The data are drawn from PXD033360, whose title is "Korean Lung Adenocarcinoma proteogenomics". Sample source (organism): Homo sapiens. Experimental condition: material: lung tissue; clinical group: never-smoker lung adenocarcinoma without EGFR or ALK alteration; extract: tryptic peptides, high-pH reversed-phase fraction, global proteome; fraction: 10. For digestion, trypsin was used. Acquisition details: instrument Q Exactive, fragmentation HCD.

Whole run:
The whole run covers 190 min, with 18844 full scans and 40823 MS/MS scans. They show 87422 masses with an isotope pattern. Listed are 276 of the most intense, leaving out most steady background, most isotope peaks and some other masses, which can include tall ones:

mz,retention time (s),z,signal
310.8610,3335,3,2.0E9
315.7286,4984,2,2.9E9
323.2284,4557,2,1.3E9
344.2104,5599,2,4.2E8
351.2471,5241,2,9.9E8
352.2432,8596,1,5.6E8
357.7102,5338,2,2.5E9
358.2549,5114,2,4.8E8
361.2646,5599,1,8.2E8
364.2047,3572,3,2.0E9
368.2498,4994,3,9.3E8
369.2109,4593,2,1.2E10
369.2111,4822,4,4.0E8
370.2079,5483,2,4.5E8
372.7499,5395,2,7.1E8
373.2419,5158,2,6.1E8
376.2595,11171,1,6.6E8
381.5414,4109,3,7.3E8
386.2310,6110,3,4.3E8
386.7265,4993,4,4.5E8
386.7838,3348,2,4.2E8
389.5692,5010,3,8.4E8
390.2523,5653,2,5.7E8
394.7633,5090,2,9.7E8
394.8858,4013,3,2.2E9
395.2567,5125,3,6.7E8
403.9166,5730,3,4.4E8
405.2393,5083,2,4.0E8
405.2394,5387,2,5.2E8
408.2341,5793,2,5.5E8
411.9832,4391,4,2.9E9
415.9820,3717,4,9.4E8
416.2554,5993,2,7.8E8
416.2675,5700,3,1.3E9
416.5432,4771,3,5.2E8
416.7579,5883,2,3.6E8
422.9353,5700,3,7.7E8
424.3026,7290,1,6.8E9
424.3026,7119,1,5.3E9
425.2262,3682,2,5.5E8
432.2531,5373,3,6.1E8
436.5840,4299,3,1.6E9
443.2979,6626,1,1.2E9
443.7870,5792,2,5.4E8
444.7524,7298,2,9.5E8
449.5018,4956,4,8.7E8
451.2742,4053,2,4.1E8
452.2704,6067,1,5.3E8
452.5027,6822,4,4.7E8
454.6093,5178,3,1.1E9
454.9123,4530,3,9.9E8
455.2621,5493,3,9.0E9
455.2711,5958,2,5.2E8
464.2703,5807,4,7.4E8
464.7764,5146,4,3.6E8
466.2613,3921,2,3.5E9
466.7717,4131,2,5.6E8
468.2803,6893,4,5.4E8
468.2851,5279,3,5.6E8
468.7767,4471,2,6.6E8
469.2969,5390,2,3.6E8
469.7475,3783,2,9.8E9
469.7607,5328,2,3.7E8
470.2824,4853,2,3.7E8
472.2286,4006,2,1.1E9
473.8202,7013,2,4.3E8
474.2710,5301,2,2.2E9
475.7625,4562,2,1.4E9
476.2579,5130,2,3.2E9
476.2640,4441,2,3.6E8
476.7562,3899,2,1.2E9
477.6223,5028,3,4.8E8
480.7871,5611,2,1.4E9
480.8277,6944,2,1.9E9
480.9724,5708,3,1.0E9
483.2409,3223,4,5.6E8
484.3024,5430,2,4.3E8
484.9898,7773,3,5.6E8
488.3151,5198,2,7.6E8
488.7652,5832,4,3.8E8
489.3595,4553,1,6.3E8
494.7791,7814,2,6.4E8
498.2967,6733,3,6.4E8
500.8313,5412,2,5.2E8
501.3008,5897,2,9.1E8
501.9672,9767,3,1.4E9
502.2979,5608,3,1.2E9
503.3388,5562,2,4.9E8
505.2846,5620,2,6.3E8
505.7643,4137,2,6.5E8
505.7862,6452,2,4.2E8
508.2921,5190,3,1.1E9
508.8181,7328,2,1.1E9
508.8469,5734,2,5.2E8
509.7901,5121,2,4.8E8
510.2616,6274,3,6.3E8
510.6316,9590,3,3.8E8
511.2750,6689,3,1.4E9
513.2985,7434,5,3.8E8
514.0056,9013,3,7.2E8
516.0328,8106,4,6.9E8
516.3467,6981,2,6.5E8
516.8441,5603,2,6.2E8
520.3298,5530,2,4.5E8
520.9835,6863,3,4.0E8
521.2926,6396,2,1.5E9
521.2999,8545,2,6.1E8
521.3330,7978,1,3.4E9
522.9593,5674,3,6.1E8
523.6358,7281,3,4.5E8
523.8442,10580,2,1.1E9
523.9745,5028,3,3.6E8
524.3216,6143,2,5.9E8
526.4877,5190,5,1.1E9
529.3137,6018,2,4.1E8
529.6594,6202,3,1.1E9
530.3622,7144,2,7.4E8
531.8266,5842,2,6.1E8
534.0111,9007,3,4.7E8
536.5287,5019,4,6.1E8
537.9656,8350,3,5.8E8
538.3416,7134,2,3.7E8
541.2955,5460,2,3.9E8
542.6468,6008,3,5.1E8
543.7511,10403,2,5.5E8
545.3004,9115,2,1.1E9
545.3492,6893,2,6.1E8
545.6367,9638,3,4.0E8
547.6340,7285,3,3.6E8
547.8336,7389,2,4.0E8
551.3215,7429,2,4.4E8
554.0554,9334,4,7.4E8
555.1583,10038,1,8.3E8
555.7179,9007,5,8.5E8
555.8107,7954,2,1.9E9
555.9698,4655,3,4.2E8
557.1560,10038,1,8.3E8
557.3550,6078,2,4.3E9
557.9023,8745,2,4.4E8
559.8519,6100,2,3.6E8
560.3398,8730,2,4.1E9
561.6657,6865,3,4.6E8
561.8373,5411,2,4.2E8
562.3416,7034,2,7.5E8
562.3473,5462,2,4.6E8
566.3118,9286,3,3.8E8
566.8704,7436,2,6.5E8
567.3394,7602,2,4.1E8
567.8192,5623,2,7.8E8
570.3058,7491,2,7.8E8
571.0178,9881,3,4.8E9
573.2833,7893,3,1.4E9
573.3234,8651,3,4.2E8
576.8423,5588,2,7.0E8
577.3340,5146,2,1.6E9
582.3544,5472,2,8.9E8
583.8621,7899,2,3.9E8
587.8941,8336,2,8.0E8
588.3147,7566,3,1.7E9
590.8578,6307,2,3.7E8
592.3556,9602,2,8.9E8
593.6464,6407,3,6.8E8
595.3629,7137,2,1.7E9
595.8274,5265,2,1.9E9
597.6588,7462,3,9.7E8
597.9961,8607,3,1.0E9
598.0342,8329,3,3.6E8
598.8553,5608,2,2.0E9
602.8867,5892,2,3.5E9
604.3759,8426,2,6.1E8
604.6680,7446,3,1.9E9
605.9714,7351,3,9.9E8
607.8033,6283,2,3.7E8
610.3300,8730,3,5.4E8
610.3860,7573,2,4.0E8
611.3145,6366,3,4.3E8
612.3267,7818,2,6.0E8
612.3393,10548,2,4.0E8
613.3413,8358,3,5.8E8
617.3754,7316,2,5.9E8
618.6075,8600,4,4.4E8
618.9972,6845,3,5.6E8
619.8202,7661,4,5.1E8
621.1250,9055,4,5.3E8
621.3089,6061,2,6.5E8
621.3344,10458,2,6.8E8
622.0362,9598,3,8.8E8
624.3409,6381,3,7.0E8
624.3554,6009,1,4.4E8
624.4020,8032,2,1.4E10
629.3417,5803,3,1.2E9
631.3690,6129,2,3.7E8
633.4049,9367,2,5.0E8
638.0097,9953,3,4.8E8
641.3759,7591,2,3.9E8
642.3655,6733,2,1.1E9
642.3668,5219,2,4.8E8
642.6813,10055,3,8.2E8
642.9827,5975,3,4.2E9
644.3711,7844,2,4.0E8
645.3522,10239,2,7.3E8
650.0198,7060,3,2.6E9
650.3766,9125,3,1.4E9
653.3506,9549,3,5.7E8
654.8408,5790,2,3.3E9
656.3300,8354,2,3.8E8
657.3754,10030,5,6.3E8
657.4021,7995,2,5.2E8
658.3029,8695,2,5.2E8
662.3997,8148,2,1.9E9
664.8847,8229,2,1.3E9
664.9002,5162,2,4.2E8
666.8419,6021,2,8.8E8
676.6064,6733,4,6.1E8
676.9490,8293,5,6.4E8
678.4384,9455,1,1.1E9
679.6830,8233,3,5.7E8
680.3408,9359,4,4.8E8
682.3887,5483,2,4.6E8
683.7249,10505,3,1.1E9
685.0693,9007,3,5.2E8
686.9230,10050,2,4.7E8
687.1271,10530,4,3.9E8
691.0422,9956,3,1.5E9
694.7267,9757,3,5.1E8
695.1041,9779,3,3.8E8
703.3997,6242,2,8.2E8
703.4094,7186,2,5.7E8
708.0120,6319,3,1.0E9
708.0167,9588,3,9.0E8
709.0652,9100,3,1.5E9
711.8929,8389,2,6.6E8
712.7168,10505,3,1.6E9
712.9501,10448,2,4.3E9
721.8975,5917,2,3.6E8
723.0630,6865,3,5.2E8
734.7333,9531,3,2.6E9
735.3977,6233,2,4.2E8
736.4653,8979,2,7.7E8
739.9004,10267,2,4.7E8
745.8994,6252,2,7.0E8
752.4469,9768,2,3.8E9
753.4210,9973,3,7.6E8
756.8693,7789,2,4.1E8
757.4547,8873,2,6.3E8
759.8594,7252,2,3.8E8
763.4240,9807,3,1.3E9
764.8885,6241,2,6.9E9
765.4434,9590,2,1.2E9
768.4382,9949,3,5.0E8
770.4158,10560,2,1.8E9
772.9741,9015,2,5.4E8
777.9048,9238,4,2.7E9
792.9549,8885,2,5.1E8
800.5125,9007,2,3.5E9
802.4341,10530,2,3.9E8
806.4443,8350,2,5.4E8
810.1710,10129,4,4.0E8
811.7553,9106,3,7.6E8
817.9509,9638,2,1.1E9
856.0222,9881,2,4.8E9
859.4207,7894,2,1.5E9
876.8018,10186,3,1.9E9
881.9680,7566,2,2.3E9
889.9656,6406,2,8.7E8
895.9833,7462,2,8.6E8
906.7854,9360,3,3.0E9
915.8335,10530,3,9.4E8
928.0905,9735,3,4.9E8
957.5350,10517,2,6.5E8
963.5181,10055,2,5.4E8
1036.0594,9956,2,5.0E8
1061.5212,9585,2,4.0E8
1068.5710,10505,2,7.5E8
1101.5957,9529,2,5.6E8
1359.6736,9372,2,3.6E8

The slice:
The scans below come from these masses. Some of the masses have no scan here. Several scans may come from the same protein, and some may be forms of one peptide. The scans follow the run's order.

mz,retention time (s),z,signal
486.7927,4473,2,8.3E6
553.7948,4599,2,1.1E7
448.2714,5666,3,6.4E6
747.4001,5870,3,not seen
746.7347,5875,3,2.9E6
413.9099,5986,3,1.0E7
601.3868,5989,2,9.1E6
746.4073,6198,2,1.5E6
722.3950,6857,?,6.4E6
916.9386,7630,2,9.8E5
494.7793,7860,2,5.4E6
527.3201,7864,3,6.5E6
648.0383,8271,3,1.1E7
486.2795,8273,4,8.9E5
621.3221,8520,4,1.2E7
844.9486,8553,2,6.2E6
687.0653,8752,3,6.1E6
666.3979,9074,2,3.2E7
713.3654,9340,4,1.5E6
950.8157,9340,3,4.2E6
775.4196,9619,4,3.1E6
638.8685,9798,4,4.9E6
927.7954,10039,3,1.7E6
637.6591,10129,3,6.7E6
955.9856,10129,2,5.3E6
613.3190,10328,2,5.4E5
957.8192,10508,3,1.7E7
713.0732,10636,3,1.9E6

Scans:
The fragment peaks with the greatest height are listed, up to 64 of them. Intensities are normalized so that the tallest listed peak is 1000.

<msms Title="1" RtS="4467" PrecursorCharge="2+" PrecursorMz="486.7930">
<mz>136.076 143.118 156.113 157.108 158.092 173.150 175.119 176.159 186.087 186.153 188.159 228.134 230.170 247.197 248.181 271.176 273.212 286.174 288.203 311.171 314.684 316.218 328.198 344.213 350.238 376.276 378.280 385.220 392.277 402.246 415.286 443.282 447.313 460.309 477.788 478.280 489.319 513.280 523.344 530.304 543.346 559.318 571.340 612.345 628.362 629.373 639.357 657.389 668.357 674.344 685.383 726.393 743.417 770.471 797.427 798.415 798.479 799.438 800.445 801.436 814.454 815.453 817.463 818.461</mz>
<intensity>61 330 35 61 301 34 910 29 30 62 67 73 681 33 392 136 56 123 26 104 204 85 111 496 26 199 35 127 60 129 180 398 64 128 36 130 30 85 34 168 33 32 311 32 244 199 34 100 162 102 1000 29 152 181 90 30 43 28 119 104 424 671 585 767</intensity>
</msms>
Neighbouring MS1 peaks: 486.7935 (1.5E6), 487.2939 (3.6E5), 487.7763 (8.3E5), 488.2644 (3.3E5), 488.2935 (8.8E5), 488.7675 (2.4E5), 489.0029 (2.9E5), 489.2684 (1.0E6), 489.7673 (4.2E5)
Annotation:
685.383 → b5
175.119 → y1
230.170 → whole tag
344.213 → b1
443.282 → b2
571.340 → b3
158.092 → y1-17
628.362 → b4
629.373 → y6
415.286 → a2
530.304 → y5
668.357 → b5-17
271.176 → y2-17
478.280 → precursor-17(2+)
402.246 → y4
385.220 → y4-17
328.198 → y3-17
657.389 → a5
513.280 → y5-17
316.218 → a1
228.134 → internal-VQ
157.108 → y1-18
477.788 → precursor-18(2+)
543.346 → a3
612.345 → y6-17
186.087 → internal-QG
288.203 → y2
Leading candidate: [+229.1629]-NVQGGIR
Chance of being right: 99%
Protein: DNA-directed RNA polymerase I subunit RPA2 (POLR1B, Q9H9Y6)

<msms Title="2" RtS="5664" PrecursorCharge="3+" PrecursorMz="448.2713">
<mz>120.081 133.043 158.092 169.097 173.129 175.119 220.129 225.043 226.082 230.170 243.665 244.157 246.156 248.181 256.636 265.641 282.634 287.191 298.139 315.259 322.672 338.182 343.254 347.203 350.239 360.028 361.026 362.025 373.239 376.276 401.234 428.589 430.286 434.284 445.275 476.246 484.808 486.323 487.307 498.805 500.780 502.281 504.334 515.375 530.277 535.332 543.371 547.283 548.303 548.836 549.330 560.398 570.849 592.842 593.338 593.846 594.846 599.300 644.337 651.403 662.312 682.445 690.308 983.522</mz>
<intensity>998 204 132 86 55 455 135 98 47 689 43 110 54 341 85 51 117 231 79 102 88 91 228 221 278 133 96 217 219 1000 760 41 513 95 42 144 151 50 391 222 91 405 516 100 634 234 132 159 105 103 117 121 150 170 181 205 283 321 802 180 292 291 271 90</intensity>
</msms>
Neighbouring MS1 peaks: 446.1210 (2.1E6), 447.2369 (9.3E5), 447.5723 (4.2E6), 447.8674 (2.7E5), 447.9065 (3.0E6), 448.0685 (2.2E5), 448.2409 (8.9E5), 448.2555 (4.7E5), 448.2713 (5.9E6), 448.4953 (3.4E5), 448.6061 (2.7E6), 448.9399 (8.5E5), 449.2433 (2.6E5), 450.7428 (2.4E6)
Annotation:
644.337 → y6
230.170 → whole tag
430.286 → b2
175.119 → y1
682.445 → b4-17
350.239 → b4(2+)
343.254 → b1
498.805 → b7(2+)
347.203 → y3
547.283 → y5
476.246 → y4
543.371 → b3
158.092 → y1-17
549.330 → b8(2+)
315.259 → a1
515.375 → a3
434.284 → b6(2+)
500.780 → y9(2+)
983.522 → y9-17
322.672 → y6(2+)
298.139 → internal-PAE
246.156 → y2
Leading candidate: [+229.1629]-LSLRPAETAR
Chance of being right: 99%
Protein: Mitochondrial dynamics protein MIEF1 (MIEF1, Q9NQG6)

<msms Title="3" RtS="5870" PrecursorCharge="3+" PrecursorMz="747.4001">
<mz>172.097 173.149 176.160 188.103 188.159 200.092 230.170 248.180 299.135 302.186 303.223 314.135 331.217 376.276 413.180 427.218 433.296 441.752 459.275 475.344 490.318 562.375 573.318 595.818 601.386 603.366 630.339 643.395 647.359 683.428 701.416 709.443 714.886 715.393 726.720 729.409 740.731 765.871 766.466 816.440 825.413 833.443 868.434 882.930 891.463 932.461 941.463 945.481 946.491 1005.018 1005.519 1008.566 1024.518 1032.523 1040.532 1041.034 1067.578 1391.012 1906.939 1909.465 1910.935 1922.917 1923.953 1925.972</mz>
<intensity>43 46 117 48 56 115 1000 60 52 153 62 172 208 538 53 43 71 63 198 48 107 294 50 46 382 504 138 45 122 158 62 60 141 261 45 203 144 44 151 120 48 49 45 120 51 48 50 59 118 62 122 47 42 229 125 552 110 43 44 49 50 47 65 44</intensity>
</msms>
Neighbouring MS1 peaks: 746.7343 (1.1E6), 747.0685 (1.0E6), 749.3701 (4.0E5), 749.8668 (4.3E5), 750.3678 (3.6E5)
Annotation:
230.170 → whole tag
376.276 → y1
562.375 → y3
331.217 → b1
729.409 → b5
459.275 → b2
766.466 → y5
740.731 → precursor-18(3+)
630.339 → b4
647.359 → y9(2+)
816.440 → b6
946.491 → b7 iso1
701.416 → a5
303.223 → a1
709.443 → y4
945.481 → b7
573.318 → b3
833.443 → y13(2+)
475.344 → y2
1008.566 → y7
Leading candidate: [+229.1629]-TQNGVSEREQNGFSVK[+229.1629] via the M+2 peak
Chance of being right: 60%
Alternatives: [+229.1629]-TQNGVSEREQN[+0.9840]GFSVK[+229.1629] via the M+1 peak, probability 35%
The extra dalton could be deamidation or an isotope peak.
Protein: Disabled homolog 2 (DAB2, P98082)

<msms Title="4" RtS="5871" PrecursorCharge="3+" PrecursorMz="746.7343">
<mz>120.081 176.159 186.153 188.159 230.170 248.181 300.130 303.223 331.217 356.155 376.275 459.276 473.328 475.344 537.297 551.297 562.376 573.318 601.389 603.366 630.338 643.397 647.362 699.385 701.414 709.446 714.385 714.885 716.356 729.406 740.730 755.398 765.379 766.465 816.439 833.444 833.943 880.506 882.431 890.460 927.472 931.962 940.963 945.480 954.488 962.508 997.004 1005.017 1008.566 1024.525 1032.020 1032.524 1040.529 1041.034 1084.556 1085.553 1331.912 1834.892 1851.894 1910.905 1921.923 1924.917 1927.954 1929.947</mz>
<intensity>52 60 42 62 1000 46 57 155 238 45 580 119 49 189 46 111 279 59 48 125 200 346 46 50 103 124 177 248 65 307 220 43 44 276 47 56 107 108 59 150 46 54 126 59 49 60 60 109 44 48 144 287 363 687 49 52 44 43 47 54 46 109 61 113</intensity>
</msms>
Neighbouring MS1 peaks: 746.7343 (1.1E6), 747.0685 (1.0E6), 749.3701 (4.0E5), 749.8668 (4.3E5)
Annotation:
230.170 → whole tag
376.275 → y1
729.406 → b5
562.376 → y3
766.465 → y5
331.217 → b1
740.730 → precursor-18(3+)
630.338 → b4
475.344 → y2
303.223 → a1
890.460 → y14(2+)
709.446 → y4
459.276 → b2
551.297 → b8(2+)
880.506 → y6
833.943 → y13(2+) iso1
701.414 → a5
573.318 → b3
945.480 → b7
882.431 → b14(2+)
300.130 → internal-QNG
833.444 → y13(2+)
931.962 → b15(2+)
1085.553 → b8-17 iso1
120.081 → immonium F
954.488 → y15(2+)
1084.556 → b8-17
816.439 → b6
927.472 → b7-18
647.362 → y9(2+)
765.379 → b12(2+)
1008.566 → y7
755.398 → y11(2+)
Leading candidate: [+229.1629]-TQNGVSEREQNGFSVK[+229.1629]
Chance of being right: 99%
Protein: Disabled homolog 2 (DAB2, P98082)

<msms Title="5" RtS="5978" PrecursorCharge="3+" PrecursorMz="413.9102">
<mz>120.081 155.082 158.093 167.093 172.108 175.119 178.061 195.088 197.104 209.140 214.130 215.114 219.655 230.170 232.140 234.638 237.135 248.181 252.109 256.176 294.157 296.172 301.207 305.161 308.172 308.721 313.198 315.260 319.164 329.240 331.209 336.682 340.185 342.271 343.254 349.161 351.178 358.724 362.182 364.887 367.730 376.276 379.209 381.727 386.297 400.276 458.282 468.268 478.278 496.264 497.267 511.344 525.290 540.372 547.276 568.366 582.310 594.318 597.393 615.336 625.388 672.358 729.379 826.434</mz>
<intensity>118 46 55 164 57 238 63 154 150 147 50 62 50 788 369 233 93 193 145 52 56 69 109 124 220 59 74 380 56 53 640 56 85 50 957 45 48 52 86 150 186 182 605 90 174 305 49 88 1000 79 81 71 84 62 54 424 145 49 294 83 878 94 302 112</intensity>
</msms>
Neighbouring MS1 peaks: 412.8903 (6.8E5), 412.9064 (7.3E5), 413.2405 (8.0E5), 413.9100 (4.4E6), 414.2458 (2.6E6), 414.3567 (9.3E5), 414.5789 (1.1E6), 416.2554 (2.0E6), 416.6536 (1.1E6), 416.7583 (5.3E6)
Annotation:
478.278 → y4
343.254 → b1
625.388 → b5
230.170 → whole tag
379.209 → y3
568.366 → b4
315.260 → a1
729.379 → y7
597.393 → a5
308.172 → y5(2+)
386.297 → a2
167.093 → internal-GH-28
195.088 → internal-GH
209.140 → internal-HV-28
252.109 → internal-GGH
305.161 → y2-17
120.081 → immonium F
826.434 → y8
672.358 → y6
237.135 → internal-HV
381.727 → b6(2+)
362.182 → y3-17
615.336 → y5
313.198 → internal-VGR
511.344 → b3
540.372 → a4
336.682 → y6(2+)
294.157 → internal-GHV
214.130 → internal-GR
351.178 → internal-GGHV
155.082 → internal-PG
349.161 → internal-PGGH
Leading candidate: [+229.1629]-LAPGGHVGRF
Chance of being right: 99%
Protein: Large ribosomal subunit protein uL4 (RPL4, P36578)

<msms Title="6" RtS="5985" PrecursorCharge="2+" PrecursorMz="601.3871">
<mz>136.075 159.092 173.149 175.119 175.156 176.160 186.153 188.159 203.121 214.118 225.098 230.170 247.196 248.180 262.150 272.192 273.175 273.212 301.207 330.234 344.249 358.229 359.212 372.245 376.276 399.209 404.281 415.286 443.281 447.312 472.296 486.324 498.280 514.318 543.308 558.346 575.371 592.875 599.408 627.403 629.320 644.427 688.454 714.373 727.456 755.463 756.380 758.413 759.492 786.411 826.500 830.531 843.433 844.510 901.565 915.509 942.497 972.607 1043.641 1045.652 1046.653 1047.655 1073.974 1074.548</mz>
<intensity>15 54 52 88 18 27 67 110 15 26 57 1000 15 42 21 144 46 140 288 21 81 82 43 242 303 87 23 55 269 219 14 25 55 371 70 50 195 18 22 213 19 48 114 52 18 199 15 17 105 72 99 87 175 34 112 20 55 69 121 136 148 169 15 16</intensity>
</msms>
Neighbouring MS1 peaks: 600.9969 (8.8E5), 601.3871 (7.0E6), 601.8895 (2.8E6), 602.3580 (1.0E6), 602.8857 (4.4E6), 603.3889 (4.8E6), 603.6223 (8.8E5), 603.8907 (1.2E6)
Annotation:
230.170 → whole tag
514.318 → b4
376.276 → y1
301.207 → b1
443.281 → b3
372.245 → b2
447.312 → y2
627.403 → b5
755.463 → b6
575.371 → y3
273.212 → a1
688.454 → y4
901.565 → y7
759.492 → y5
826.500 → b7
830.531 → y6
344.249 → a2
415.286 → a3
558.346 → y3-17
214.118 → internal-AAA
486.324 → a4
599.408 → a5
592.875 → precursor-17(2+)
Leading candidate: [+229.1629]-AAAALQAK[+229.1629]
Chance of being right: 99%
Protein: Large ribosomal subunit protein uL4 (RPL4, P36578)

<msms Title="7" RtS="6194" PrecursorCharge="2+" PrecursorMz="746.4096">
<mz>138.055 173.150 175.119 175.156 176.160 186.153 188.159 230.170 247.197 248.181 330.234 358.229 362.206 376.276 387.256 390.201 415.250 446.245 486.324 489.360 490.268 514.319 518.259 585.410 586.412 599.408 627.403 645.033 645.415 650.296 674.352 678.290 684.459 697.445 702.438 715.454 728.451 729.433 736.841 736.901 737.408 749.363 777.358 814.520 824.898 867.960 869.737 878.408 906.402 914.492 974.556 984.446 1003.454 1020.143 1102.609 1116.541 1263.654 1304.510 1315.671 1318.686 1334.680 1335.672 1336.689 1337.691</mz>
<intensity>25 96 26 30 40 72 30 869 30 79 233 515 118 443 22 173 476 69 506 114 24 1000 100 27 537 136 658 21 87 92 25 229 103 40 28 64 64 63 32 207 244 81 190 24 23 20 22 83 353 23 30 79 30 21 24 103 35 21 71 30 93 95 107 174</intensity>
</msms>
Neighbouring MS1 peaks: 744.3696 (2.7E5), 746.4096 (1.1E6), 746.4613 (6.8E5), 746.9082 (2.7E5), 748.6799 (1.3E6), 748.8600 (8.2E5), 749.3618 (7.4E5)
Annotation:
230.170 → whole tag
586.412 → y3
358.229 → y4(2+)
376.276 → y1
906.402 → b5
737.408 → precursor-18(2+)
678.290 → b3
777.358 → b4
390.201 → b1
362.206 → a1
489.360 → y2
1116.541 → b7
518.259 → b2
650.296 → a3
878.408 → a5
749.363 → a4
715.454 → y4
697.445 → y4-18
1003.454 → b6
974.556 → y6
490.268 → a2
1102.609 → y7
814.520 → y5
Leading candidate: [+229.1629]-C[+57.0215]QC[+57.0215]VEPIK[+229.1629]
Chance of being right: 99%
Protein: Ribonucleases P/MRP protein subunit POP1 (POP1, Q99575)

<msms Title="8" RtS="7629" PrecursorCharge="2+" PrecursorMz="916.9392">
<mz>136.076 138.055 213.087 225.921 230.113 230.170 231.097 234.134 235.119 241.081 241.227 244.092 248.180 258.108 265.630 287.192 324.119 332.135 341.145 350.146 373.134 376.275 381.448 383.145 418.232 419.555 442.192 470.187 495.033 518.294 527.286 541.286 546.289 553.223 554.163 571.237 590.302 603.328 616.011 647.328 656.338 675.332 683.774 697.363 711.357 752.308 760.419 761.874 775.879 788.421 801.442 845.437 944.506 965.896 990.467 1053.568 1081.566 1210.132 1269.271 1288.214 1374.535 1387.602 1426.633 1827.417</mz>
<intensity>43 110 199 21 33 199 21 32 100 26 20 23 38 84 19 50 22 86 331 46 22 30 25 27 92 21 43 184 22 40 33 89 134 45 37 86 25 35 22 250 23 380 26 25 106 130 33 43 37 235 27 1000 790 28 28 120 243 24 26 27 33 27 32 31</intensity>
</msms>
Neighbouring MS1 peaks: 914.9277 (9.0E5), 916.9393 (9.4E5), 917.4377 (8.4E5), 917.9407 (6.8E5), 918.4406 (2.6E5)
Annotation:
845.437 → b6
944.506 → b7
675.332 → b4
341.145 → internal-PDQ
647.328 → b10(2+)
1081.566 → b8
788.421 → b5
213.087 → internal-PD
230.170 → whole tag
470.187 → internal-PDQE
546.289 → b3
752.308 → y6
1053.568 → a8
711.357 → b11(2+)
235.119 → internal-HP
418.232 → b2
541.286 → b8(2+)
571.237 → internal-PDQET
258.108 → internal-QE
287.192 → b1
350.146 → internal-HPD
136.076 → immonium Y
518.294 → a3
775.879 → b12(2+)
230.113 → internal-QE-28
760.419 → a5
244.092 → internal-DQ
373.134 → internal-DQE
231.097 → internal-ET
Leading candidate: [+229.1629]-GMQELGVHPDQETY
Chance of being right: 99%
Protein: Leucine-rich PPR motif-containing protein, mitochondrial (LRPPRC, P42704)

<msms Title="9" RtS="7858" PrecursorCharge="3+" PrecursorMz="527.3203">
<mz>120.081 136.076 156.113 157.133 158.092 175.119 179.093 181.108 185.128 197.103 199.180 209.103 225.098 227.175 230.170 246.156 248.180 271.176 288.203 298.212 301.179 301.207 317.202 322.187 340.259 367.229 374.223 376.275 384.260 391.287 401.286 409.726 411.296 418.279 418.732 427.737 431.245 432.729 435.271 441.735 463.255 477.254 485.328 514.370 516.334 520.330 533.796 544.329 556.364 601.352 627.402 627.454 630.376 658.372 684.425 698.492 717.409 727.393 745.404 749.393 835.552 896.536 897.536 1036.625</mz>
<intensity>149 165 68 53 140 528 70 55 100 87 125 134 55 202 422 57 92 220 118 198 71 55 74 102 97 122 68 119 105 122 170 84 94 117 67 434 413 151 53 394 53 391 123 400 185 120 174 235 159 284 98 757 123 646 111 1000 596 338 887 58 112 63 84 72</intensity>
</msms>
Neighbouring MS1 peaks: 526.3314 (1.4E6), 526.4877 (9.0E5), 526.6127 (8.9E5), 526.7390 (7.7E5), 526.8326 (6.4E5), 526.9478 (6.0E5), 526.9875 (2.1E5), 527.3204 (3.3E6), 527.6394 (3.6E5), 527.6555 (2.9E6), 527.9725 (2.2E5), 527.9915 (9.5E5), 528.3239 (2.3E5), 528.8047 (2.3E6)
Annotation:
698.492 → y6
745.404 → b7
627.454 → y5
658.372 → b6
717.409 → a7
175.119 → y1
230.170 → whole tag
431.245 → b3
514.370 → y4
441.735 → b8(2+)
477.254 → b9(2+)
727.393 → b7-18
601.352 → b5
544.329 → b4
271.176 → y2-17
227.175 → internal-LL
298.212 → internal-ALL
516.334 → a4
533.796 → b10(2+)
401.286 → y3
432.729 → b8-18(2+)
158.092 → y1-17
209.103 → internal-HA
199.180 → internal-LL-28
630.376 → a6
288.203 → y2
418.279 → y7(2+)
835.552 → y7
384.260 → y3-17
322.187 → internal-HAL
185.128 → internal-AL
340.259 → internal-LLL
411.296 → internal-ALLL
197.103 → internal-SH-28
317.202 → b1
1036.625 → y10
374.223 → b2
181.108 → internal-HA-28
225.098 → internal-SH
157.133 → internal-AL-28
435.271 → internal-HALL
Leading candidate: [+229.1629]-SGGLGGSHALLLLR
Chance of being right: 99%
Protein: Leucine-rich PPR motif-containing protein, mitochondrial (LRPPRC, P42704)

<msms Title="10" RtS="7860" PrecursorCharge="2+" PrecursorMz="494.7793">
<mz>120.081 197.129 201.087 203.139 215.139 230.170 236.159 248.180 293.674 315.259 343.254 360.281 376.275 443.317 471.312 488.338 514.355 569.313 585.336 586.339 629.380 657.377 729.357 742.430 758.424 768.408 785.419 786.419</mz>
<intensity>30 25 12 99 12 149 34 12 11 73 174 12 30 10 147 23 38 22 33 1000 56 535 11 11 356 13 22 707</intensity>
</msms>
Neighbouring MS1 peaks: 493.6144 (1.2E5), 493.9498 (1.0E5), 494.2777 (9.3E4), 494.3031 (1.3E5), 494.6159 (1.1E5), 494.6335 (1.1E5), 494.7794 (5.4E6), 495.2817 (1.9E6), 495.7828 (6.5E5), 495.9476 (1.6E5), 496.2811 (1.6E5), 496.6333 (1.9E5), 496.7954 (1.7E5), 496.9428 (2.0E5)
Annotation:
586.339 → b3
786.419 → b5
657.377 → b4
758.424 → a5
343.254 → b1
230.170 → whole tag
471.312 → b2
203.139 → y2
315.259 → a1
629.380 → a4
569.313 → b3-17
768.408 → b5-18
201.087 → internal-AE
443.317 → a2
Leading candidate: [+229.1629]-LQDAEIA
Chance of being right: 65%
Alternatives: [+229.1629]-LQDAELA, probability 35%
I/L variants: identical fragment masses.
Protein: Protein S100-A6 (S100A6, P06703) (or a close relative)

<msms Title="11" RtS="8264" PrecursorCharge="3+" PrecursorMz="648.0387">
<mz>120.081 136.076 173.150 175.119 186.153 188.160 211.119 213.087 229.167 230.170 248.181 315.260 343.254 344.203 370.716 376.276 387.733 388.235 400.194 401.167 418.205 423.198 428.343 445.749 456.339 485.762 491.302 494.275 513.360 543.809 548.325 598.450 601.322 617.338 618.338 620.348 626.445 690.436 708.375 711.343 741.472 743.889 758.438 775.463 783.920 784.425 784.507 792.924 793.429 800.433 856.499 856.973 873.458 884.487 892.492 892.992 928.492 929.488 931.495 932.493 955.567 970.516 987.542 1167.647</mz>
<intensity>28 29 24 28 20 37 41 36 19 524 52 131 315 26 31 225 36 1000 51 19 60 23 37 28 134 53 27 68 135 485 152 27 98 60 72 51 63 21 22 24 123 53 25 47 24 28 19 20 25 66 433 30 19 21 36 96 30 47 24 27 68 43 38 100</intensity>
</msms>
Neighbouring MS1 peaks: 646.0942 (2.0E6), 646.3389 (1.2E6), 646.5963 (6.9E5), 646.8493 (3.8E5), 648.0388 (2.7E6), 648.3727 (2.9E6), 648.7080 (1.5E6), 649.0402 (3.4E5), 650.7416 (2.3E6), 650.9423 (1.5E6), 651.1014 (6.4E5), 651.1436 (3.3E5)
Annotation:
388.235 → y5(2+)
230.170 → whole tag
543.809 → y8(2+)
856.499 → b6
343.254 → b1
376.276 → y1
548.325 → y3
513.360 → b3
456.339 → b2
315.260 → a1
741.472 → b5
1167.647 → b9
601.322 → y9(2+)
494.275 → y7(2+)
955.567 → b7
800.433 → y13(2+)
626.445 → b4
485.762 → y7-17(2+)
743.889 → y12(2+)
400.194 → internal-DARG
775.463 → y5
970.516 → y7-17
987.542 → y7
428.343 → a2
213.087 → internal-PD
784.425 → b13(2+) iso1
445.749 → y6(2+)
491.302 → y2
598.450 → a4
344.203 → y4-17(2+)
758.438 → y5-17
783.920 → b13(2+)
401.167 → internal-GIDD
873.458 → y6-17
Leading candidate: [+229.1629]-LIGIDDVPDARGDK[+229.1629]
Chance of being right: 99%
Protein: Disabled homolog 2 (DAB2, P98082)

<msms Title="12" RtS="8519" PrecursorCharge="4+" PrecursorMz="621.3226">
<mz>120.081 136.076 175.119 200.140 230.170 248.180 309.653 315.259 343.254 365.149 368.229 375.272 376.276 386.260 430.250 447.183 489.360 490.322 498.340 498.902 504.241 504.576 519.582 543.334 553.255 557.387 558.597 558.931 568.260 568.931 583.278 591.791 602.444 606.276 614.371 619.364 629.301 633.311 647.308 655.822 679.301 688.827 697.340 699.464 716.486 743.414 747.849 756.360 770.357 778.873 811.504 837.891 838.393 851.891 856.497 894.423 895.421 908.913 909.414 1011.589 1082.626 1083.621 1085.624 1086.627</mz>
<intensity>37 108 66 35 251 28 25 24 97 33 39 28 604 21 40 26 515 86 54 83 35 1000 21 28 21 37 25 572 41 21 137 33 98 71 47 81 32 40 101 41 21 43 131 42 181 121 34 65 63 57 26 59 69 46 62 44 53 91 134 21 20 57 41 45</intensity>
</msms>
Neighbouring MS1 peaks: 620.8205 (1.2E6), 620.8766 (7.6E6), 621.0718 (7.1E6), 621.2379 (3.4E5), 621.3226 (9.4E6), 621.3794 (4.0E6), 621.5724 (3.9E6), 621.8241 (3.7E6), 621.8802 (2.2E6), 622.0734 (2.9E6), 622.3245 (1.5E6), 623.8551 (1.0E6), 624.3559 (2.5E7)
Annotation:
376.276 → y1
489.360 → y2
230.170 → whole tag
716.486 → y4
583.278 → b7(2+)
136.076 → immonium Y
647.308 → b8(2+)
602.444 → y3
343.254 → b1
490.322 → b2
619.364 → b3
894.423 → b5
699.464 → y4-17
120.081 → immonium F
315.259 → a1
Leading candidate: [+229.1629]-LFEC[+57.0215]DRDQM[+15.9949]YYNLLK[+229.1629]
Chance of being right: 90%
Protein: Leucine-rich PPR motif-containing protein, mitochondrial (LRPPRC, P42704)
Probably mixed in: [+229.1629]-AELAELPLR/2 at m/z 620.88, with y1 175.119, b2 430.250, y4 498.340, b3 543.334, b4 614.371, b5 743.414, y7 811.504, b6 856.497

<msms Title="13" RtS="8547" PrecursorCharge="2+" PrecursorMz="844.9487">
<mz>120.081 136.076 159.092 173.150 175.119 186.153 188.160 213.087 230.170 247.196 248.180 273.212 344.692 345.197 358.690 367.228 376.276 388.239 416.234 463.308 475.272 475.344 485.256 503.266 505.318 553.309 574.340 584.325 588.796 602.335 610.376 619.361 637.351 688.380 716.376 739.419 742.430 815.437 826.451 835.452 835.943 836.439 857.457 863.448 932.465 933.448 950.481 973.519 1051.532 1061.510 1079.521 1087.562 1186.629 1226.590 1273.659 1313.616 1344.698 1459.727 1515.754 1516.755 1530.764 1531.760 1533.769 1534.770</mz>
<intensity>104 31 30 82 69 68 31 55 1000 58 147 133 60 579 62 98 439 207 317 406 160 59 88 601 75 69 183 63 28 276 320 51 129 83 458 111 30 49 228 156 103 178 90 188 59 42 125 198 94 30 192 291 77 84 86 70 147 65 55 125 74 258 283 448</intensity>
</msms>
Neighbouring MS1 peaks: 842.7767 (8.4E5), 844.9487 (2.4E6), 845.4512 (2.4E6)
Annotation:
230.170 → whole tag
503.266 → b3
345.197 → b1
716.376 → b5
376.276 → y1
463.308 → y2
610.376 → y3
416.234 → b2
1087.562 → y7
602.335 → b4
826.451 → y5
388.239 → a2
973.519 → y6
1079.521 → b8
863.448 → b6
574.340 → a4
836.439 → precursor-17(2+)
475.272 → a3
835.452 → a6
1344.698 → y10
950.481 → b7
739.419 → y4
120.081 → immonium F
835.943 → precursor-18(2+)
1051.532 → a8
485.256 → b3-18
1273.659 → y9
1226.590 → b9
688.380 → a5
1186.629 → y8
1313.616 → b10
584.325 → b4-18
932.465 → b7-18
933.448 → b7-17
1061.510 → b8-18
Leading candidate: [+229.1629]-DASVNFSEFSK[+229.1629]
Chance of being right: 99%
Protein: High mobility group protein B1 (HMGB1, P09429)

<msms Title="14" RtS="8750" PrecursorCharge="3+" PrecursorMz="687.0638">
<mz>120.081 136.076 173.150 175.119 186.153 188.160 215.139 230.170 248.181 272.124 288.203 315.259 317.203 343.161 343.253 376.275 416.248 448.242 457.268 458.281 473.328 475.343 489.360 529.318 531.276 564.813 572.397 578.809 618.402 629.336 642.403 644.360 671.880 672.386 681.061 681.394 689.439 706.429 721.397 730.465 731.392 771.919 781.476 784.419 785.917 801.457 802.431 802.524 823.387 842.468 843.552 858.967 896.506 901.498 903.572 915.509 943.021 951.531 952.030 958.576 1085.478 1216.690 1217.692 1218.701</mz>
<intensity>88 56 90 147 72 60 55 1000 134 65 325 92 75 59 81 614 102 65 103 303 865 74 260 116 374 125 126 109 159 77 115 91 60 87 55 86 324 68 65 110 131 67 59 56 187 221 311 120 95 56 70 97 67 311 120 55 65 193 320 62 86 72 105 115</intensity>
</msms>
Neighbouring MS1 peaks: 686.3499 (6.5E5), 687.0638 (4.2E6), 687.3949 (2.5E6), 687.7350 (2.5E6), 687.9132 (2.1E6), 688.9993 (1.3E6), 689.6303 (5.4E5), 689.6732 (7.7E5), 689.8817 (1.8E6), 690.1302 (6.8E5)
Annotation:
230.170 → whole tag
376.275 → y1
689.439 → y4
458.281 → b2
489.360 → y2
801.457 → y12(2+)
785.917 → b12(2+)
618.402 → y3
802.524 → y5
903.572 → y6
529.318 → b3
642.403 → b4
578.809 → b8(2+)
457.268 → b6(2+)
858.967 → y13(2+)
315.259 → a1
681.394 → precursor-17(3+)
343.253 → b1
629.336 → b9(2+)
896.506 → b6-17
721.397 → b11(2+)
781.476 → b5-17
681.061 → precursor-18(3+)
Leading candidate: [+229.1629]-IDALRDNETLAELK[+229.1629]
Chance of being right: 99%
Protein: Tropomodulin-3 (TMOD3, Q9NYL9)

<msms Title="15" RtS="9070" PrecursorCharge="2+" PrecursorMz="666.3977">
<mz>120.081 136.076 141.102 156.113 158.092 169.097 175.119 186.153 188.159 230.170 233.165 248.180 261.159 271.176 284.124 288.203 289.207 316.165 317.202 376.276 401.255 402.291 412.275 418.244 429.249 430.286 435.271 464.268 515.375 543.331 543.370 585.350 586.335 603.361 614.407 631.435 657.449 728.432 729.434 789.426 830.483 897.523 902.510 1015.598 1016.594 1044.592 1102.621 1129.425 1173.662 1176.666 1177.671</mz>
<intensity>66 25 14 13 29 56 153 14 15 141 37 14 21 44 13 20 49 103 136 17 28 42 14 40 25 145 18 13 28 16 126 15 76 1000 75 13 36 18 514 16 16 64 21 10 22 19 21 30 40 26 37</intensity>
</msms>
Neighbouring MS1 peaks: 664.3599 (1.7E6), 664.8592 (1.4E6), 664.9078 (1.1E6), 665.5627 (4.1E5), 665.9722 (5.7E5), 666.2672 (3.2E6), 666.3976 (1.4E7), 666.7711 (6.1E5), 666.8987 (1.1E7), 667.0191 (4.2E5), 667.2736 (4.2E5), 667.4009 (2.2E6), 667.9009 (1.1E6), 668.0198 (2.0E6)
Annotation:
603.361 → y5
729.434 → b5
175.119 → y1
430.286 → b2
230.170 → whole tag
317.202 → b1
543.370 → b3
316.165 → internal-PAF
586.335 → y5-17
614.407 → b4
120.081 → immonium F
897.523 → b7
169.097 → internal-PA
289.207 → a1
271.176 → y2-17
402.291 → a2
418.244 → y3-17
233.165 → internal-FI-28
158.092 → y1-17
515.375 → a3
429.249 → internal-PAFI
1016.594 → a8
261.159 → internal-FI
902.510 → y8
288.203 → y2
1044.592 → b8
435.271 → y3
789.426 → y7
412.275 → b2-18
141.102 → internal-PA-28
284.124 → internal-ADP
1015.598 → y9
Leading candidate: [+229.1629]-SLLADPAFIR
Chance of being right: 99%
Protein: Branched-chain-amino-acid aminotransferase, mitochondrial (BCAT2, O15382)

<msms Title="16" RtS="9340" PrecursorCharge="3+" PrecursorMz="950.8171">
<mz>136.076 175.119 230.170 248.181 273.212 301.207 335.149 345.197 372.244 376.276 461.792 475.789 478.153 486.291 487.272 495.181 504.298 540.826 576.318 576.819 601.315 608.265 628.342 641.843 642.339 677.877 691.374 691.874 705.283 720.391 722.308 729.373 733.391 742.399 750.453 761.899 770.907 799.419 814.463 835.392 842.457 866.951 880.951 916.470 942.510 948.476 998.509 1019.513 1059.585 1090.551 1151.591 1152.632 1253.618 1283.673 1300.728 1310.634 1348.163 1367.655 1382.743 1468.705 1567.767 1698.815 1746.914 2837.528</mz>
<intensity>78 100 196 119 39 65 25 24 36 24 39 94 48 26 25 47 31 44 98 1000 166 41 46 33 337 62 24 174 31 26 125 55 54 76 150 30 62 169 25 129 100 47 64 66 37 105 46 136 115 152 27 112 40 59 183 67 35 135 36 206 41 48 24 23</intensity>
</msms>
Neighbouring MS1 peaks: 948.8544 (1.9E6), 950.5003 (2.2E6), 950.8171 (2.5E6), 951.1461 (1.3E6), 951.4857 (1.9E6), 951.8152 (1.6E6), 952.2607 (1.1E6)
Annotation:
576.819 → b6(2+)
642.339 → b7(2+)
1468.705 → y13
230.170 → whole tag
691.874 → b8(2+)
799.419 → b11(2+)
1090.551 → y9
1019.513 → y8
1367.655 → y12
835.392 → y6
722.308 → y5
1152.632 → b6
948.476 → y7
175.119 → y1
475.789 → b4(2+)
136.076 → immonium Y
742.399 → b9(2+)
1310.634 → y11
916.470 → b13(2+)
301.207 → b1
880.951 → b12(2+)
770.907 → b10(2+)
1283.673 → b7
733.391 → b9-18(2+)
1698.815 → y15
478.153 → y3-17
495.181 → y3
608.265 → y4
1567.767 → y14
1253.618 → y10
273.212 → a1
1382.743 → b8
705.283 → y5-17
761.899 → b10-18(2+)
335.149 → y2
Leading candidate: [+229.1629]-AK[+229.1629]YESDMVTGGYAALINLC[+57.0215]C[+57.0215]R
Chance of being right: 99%
Protein: Leucine-rich PPR motif-containing protein, mitochondrial (LRPPRC, P42704)

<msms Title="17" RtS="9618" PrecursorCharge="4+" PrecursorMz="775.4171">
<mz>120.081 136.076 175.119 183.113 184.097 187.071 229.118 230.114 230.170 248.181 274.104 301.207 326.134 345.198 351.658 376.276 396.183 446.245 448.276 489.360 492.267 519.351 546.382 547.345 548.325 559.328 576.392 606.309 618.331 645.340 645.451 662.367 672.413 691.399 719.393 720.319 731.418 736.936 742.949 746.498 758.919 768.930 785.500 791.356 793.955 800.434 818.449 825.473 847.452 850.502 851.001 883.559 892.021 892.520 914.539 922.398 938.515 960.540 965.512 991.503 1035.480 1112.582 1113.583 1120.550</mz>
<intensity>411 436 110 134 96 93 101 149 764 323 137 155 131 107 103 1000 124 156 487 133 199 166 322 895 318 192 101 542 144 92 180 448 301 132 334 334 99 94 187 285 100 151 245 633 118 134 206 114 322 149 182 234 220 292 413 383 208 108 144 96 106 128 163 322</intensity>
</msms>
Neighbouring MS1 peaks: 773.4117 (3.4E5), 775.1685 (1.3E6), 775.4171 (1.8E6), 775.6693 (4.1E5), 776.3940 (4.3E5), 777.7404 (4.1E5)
Annotation:
376.276 → y1
230.170 → whole tag
662.367 → y16(3+)
120.081 → immonium F
818.449 → b6
851.001 → y14(2+)
1113.583 → b8 iso1
446.245 → b2
618.331 → b4
965.512 → b7
800.434 → b6-18
1112.582 → b8
345.198 → b1
576.392 → y3
758.919 → precursor-64(4+)
731.418 → b5
736.936 → y12(2+)
Leading candidate: [+229.1629]-DTTALSFFHM[+15.9949]LN[+0.9840]GAALRGEIETVK[+229.1629] via the M+2 peak
Chance of being right: 75%
Alternatives: [+229.1629]-DTTALSFFHM[+15.9949]LNGAALRGEIETVK[+229.1629] via the M+3 peak, probability 15%
The extra dalton could be deamidation or an isotope peak.
Protein: Leucine-rich PPR motif-containing protein, mitochondrial (LRPPRC, P42704)

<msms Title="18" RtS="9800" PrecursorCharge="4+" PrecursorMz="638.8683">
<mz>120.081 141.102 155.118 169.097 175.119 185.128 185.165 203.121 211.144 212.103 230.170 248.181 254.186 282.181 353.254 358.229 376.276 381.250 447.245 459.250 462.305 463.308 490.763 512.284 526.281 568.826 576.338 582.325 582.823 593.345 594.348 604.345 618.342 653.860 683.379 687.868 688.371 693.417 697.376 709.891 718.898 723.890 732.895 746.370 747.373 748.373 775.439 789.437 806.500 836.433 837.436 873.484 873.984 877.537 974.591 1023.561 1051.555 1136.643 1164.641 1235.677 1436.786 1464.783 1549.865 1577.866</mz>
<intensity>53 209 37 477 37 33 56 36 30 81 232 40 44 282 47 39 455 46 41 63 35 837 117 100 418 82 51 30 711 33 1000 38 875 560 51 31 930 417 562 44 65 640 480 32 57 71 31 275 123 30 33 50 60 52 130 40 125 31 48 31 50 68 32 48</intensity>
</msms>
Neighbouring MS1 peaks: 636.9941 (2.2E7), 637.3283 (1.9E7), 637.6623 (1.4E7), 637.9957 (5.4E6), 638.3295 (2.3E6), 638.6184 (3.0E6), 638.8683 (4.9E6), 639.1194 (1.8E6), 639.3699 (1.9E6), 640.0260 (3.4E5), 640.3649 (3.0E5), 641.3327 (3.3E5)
Annotation:
594.348 → y3
688.371 → b11-18(2+)
618.342 → b9(2+)
463.308 → y2
582.823 → b8(2+)
723.890 → b12-18(2+)
697.376 → b11(2+)
653.860 → b10(2+)
732.895 → b12(2+)
169.097 → internal-PA
376.276 → y1
526.281 → b7(2+)
693.417 → y4
282.181 → internal-ALP
789.437 → b13(2+)
230.170 → whole tag
141.102 → internal-PA-28
974.591 → y7
1051.555 → b7
806.500 → y5
490.763 → b6(2+)
1464.783 → b12
873.984 → b15(2+) iso1
877.537 → y6
576.338 → y3-18
1436.786 → a12
873.484 → b15(2+)
1577.866 → b13
1164.641 → b8
381.250 → internal-PALV
447.245 → b5(2+)
1023.561 → a7
358.229 → b4-18(2+)
185.128 → internal-AI
1549.865 → a13
1235.677 → b9
1136.643 → a8
211.144 → internal-LP
Leading candidate: [+229.1629]-RYAIC[+57.0215]SALAASALPALVMSK[+229.1629] via the M+1 peak
Chance of being right: 99%
Protein: Large ribosomal subunit protein uL4 (RPL4, P36578)

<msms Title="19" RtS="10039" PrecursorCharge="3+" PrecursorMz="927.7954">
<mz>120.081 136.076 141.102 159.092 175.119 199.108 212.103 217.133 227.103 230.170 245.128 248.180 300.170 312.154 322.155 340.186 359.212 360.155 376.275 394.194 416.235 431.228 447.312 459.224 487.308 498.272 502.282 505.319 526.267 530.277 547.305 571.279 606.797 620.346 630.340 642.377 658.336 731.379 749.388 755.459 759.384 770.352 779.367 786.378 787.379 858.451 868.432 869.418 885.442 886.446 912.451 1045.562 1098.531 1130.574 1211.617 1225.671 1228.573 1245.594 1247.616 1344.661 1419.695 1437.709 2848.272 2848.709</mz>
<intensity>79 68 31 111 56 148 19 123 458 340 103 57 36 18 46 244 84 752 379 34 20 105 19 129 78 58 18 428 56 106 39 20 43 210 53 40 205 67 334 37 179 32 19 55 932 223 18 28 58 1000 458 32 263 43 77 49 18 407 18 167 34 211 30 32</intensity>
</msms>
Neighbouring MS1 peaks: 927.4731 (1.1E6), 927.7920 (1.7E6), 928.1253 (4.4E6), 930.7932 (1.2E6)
Annotation:
886.446 → b6
787.379 → b5
360.155 → internal-PFD
227.103 → internal-PE
912.451 → y5
505.319 → y2
1245.594 → b9
376.275 → y1
230.170 → whole tag
749.388 → y4
1098.531 → y6
340.186 → internal-PEL
858.451 → a6
1437.709 → y9
620.346 → y3
658.336 → b4
759.384 → a5
1344.661 → b10
199.108 → internal-PE-28
459.224 → internal-VPFD
217.133 → internal-PF-28
159.092 → immonium W
530.277 → b3
245.128 → internal-PF
359.212 → b1
120.081 → immonium F
487.308 → y2-18
1211.617 → y7
136.076 → immonium Y
731.379 → y4-18
526.267 → internal-PELW
630.340 → a4
1130.574 → b8
300.170 → internal-LW
1419.695 → y9-18
770.352 → b5-17
869.418 → b6-17
416.235 → b2
1228.573 → b9-17
502.282 → a3
868.432 → b6-18
312.154 → internal-DVP
Leading candidate: [+229.1629]-EGNQEVPFDVPELWYEDEK[+229.1629]
Chance of being right: 99%
Protein: Leucine-rich PPR motif-containing protein, mitochondrial (LRPPRC, P42704)

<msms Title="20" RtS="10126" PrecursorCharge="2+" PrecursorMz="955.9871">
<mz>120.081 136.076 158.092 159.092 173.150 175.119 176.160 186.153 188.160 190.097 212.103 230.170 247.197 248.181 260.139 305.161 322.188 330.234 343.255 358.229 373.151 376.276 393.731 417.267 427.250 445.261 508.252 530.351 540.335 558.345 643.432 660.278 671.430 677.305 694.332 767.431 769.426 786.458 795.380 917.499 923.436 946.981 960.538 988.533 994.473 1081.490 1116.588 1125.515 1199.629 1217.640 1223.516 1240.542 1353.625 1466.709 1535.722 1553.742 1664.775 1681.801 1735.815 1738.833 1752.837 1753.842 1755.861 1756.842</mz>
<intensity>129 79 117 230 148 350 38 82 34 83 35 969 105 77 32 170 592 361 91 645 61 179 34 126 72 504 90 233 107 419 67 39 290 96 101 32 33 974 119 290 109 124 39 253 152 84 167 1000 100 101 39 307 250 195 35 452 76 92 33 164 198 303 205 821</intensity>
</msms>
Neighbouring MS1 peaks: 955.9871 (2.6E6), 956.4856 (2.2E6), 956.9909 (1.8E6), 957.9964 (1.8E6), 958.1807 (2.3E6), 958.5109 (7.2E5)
Annotation:
1125.515 → y9
786.458 → b5
230.170 → whole tag
358.229 → b1
322.188 → y2
445.261 → b2
1553.742 → y13
558.345 → b3
330.234 → a1
175.119 → y1
1240.542 → y10
917.499 → b6
671.430 → b4
988.533 → b7
1353.625 → y11
530.351 → a3
159.092 → immonium W
1466.709 → y12
305.161 → y2-17
1116.588 → b8
994.473 → y8
120.081 → immonium F
417.267 → a2
946.981 → precursor-18(2+)
795.380 → y6
158.092 → y1-17
923.436 → y7
540.335 → b3-18
694.332 → y5
1217.640 → b9
1199.629 → b9-18
508.252 → y4
427.250 → b2-18
643.432 → a4
373.151 → internal-WGE
960.538 → a7
1223.516 → y10-17
1535.722 → y13-18
769.426 → b5-17
Leading candidate: [+229.1629]-QSLLDMAQTWGEFR
Chance of being right: 99%
Protein: Branched-chain-amino-acid aminotransferase, mitochondrial (BCAT2, O15382)

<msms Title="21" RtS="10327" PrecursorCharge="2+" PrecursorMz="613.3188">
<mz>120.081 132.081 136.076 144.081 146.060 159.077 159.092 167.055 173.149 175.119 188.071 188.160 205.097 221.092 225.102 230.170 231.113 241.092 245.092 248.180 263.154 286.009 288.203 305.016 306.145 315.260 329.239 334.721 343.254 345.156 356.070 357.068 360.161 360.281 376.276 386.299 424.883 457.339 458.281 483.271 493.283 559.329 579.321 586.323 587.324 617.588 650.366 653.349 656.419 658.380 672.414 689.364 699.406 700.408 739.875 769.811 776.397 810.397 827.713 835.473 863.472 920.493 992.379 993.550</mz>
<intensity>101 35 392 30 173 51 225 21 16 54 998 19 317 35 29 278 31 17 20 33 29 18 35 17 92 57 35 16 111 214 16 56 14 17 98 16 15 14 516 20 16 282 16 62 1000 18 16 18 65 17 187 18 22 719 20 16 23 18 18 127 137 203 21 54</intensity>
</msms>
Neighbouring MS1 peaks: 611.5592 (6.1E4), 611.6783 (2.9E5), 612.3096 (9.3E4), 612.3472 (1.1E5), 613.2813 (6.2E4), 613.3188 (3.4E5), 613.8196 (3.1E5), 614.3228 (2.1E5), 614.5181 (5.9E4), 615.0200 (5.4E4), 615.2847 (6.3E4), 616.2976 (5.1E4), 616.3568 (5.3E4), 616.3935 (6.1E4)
Annotation:
587.324 → b3
700.408 → b4
458.281 → b2
136.076 → immonium Y
205.097 → y1
559.329 → a3
230.170 → whole tag
159.092 → immonium W
345.156 → y3-18
920.493 → b6
672.414 → a4
863.472 → b5
835.473 → a5
343.254 → b1
306.145 → y2
315.260 → a1
159.077 → internal-GT
221.092 → internal-YG
Leading candidate: [+229.1629]-LDELYGTW
Chance of being right: 99%
Protein: Large ribosomal subunit protein uL4 (RPL4, P36578)

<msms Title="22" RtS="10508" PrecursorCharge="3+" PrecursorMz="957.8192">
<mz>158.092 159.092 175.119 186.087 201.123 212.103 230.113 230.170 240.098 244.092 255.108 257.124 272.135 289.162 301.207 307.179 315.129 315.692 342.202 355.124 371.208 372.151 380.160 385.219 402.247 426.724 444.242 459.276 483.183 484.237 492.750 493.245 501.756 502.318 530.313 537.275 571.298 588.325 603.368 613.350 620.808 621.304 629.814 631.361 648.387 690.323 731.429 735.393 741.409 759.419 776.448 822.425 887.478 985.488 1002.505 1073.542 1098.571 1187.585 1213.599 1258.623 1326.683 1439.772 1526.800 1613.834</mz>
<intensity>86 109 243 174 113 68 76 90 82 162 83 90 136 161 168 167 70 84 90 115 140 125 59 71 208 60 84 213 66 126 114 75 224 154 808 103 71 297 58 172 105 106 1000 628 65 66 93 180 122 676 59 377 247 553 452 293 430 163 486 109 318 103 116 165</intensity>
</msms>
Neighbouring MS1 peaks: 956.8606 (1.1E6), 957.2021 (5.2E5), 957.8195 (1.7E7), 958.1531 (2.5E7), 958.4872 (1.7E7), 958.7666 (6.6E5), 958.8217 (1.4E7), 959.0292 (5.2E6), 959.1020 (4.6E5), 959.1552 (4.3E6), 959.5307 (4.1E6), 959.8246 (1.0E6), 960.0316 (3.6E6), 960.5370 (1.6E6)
Annotation:
530.313 → b4
759.419 → b6
631.361 → b5
985.488 → y7
1213.599 → y9
1002.505 → b8
1098.571 → y8
822.425 → y6
1326.683 → y10
588.325 → y4
1073.542 → b9
887.478 → b7
175.119 → y1
459.276 → b3
402.247 → y3
735.393 → y5
186.087 → internal-AN
613.350 → b5-18
301.207 → b1
1613.834 → y13
1187.585 → b10
244.092 → internal-QD
289.162 → y2
502.318 → a4
272.135 → y2-17
484.237 → y7-18(2+)
372.151 → internal-QQD
741.409 → b6-18
1526.800 → y12
201.123 → internal-SL
159.092 → immonium W
1258.623 → b11
1439.772 → y11
731.429 → a6
230.170 → whole tag
342.202 → internal-LLD
257.124 → internal-QQ
158.092 → y1-17
230.113 → internal-TQ
493.245 → y7(2+)
385.219 → y3-17
571.298 → y4-17
315.129 → internal-QDA
212.103 → internal-TQ-18
603.368 → a5
Leading candidate: [+229.1629]-ATGATQQDANASSLLDIYSFWLNR
Chance of being right: 99%
Protein: a variant or close relative of Nucleolar and coiled-body phosphoprotein 1 (NOLC1, Q14978)

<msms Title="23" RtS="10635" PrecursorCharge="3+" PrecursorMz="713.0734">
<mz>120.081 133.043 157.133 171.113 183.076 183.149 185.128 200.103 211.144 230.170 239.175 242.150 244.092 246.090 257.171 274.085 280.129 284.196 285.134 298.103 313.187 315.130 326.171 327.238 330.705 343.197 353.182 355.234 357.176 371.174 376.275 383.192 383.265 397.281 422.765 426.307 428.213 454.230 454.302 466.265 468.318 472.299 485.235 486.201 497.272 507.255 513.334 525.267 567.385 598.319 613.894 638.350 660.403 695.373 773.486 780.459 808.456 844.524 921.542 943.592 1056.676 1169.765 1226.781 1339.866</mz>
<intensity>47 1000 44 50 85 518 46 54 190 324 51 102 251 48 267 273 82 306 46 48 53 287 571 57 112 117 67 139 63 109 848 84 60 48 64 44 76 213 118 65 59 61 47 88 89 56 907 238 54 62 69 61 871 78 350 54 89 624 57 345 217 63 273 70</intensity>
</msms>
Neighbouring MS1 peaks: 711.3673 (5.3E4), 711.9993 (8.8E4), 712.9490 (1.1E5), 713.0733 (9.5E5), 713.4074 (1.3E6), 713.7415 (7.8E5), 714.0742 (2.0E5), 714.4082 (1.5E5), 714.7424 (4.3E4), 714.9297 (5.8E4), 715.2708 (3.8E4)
Annotation:
133.043 → immonium C(cam)
513.334 → y2
660.403 → y3
376.275 → y1
844.524 → y5
326.171 → internal-PLD
183.149 → internal-PL-28
773.486 → y4
943.592 → y6
230.170 → whole tag
284.196 → internal-IGL
315.130 → internal-DQA
274.085 → b2
1226.781 → y9
257.171 → y2(2+)
244.092 → internal-DQ
525.267 → internal-PLDQA
1056.676 → y7
454.230 → internal-PLDQ
211.144 → internal-PL
355.234 → internal-AIGL
330.705 → y3(2+)
371.174 → internal-C[+57.0215]PL
242.150 → internal-AIG
486.201 → internal-C[+57.0215]PLD
428.213 → internal-LDQA
1339.866 → y10
613.894 → y9(2+)
422.765 → y5(2+)
357.176 → internal-LDQ
1169.765 → y8
638.350 → internal-PLDQAI
472.299 → y6(2+)
383.265 → internal-GLLV
200.103 → internal-QA
313.187 → internal-QAI
171.113 → internal-IG
397.281 → internal-IGLL
246.090 → a2
120.081 → immonium F
285.134 → internal-FH
185.128 → internal-AI
157.133 → internal-AI-28
Leading candidate: [+42.0106]-AC[+57.0215]PLDQAIGLLVAIFHK[+229.1629]
Chance of being right: 99%
Protein: Protein S100-A6 (S100A6, P06703)

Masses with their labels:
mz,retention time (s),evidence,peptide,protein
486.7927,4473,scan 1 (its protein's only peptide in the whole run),[+229.1629]-NVQGGIR,POLR1B (rests on one peptide)
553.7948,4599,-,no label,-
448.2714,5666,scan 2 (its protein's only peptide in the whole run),[+229.1629]-LSLRPAETAR,MIEF1 (rests on one peptide)
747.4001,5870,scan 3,[+229.1629]-TQNGVSEREQNGFSVK[+229.1629] via the M+2 peak (uncertain),DAB2
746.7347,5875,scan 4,[+229.1629]-TQNGVSEREQNGFSVK[+229.1629],DAB2
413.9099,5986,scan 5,[+229.1629]-LAPGGHVGRF,RPL4
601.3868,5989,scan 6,[+229.1629]-AAAALQAK[+229.1629],RPL4
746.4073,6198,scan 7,[+229.1629]-C[+57.0215]QC[+57.0215]VEPIK[+229.1629],POP1
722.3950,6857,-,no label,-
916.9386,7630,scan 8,[+229.1629]-GMQELGVHPDQETY,LRPPRC
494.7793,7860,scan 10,[+229.1629]-LQDAEIA (I or L uncertain),S100A6 (or a close relative)
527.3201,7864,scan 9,[+229.1629]-SGGLGGSHALLLLR,LRPPRC
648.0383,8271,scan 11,[+229.1629]-LIGIDDVPDARGDK[+229.1629],DAB2
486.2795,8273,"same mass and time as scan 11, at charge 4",[+229.1629]-LIGIDDVPDARGDK[+229.1629],DAB2
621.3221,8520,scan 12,[+229.1629]-LFEC[+57.0215]DRDQM[+15.9949]YYNLLK[+229.1629],LRPPRC
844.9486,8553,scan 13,[+229.1629]-DASVNFSEFSK[+229.1629],HMGB1
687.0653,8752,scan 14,[+229.1629]-IDALRDNETLAELK[+229.1629],TMOD3
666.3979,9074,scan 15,[+229.1629]-SLLADPAFIR,BCAT2
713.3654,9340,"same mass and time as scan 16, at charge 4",[+229.1629]-AK[+229.1629]YESDMVTGGYAALINLC[+57.0215]C[+57.0215]R,LRPPRC
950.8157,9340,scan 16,[+229.1629]-AK[+229.1629]YESDMVTGGYAALINLC[+57.0215]C[+57.0215]R,LRPPRC
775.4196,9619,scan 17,[+229.1629]-DTTALSFFHM[+15.9949]LN[+0.9840]GAALRGEIETVK[+229.1629] via the M+2 peak (uncertain),LRPPRC
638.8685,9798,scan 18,[+229.1629]-RYAIC[+57.0215]SALAASALPALVMSK[+229.1629] via the M+1 peak,RPL4
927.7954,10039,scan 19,[+229.1629]-EGNQEVPFDVPELWYEDEK[+229.1629],LRPPRC
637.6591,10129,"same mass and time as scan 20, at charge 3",[+229.1629]-QSLLDMAQTWGEFR,BCAT2
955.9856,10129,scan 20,[+229.1629]-QSLLDMAQTWGEFR,BCAT2
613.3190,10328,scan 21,[+229.1629]-LDELYGTW,RPL4
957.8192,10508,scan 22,[+229.1629]-ATGATQQDANASSLLDIYSFWLNR,a variant or close relative of NOLC1
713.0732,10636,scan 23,[+42.0106]-AC[+57.0215]PLDQAIGLLVAIFHK[+229.1629],S100A6

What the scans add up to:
- Scans 3, 4 and 11: 2 peptides of Disabled homolog 2 (DAB2, P98082). These scans cover residues 54-67 and 377-392 of its 770 residues.
- Scans 5, 6, 18 and 21: 4 peptides of Large ribosomal subunit protein uL4 (RPL4, P36578). These scans cover residues 121-140, 240-249, 260-267 and 357-364 of its 427 residues.
- Scans 8, 9, 12, 16, 17 and 19: 6 peptides of Leucine-rich PPR motif-containing protein, mitochondrial (LRPPRC, P42704). These scans cover residues 115-128, 464-477, 703-723, 783-806, 949-963 and 1002-1020 of its 1394 residues.
- Scans 10 and 23: 2 peptides of Protein S100-A6 (S100A6, P06703). These scans cover residues 2-18 and 48-54 of its 90 residues. 1 of the peptides could also come from a close relative.
- Scans 15 and 20: 2 peptides of Branched-chain-amino-acid aminotransferase, mitochondrial (BCAT2, O15382). These scans cover residues 210-219 and 299-312 of its 392 residues.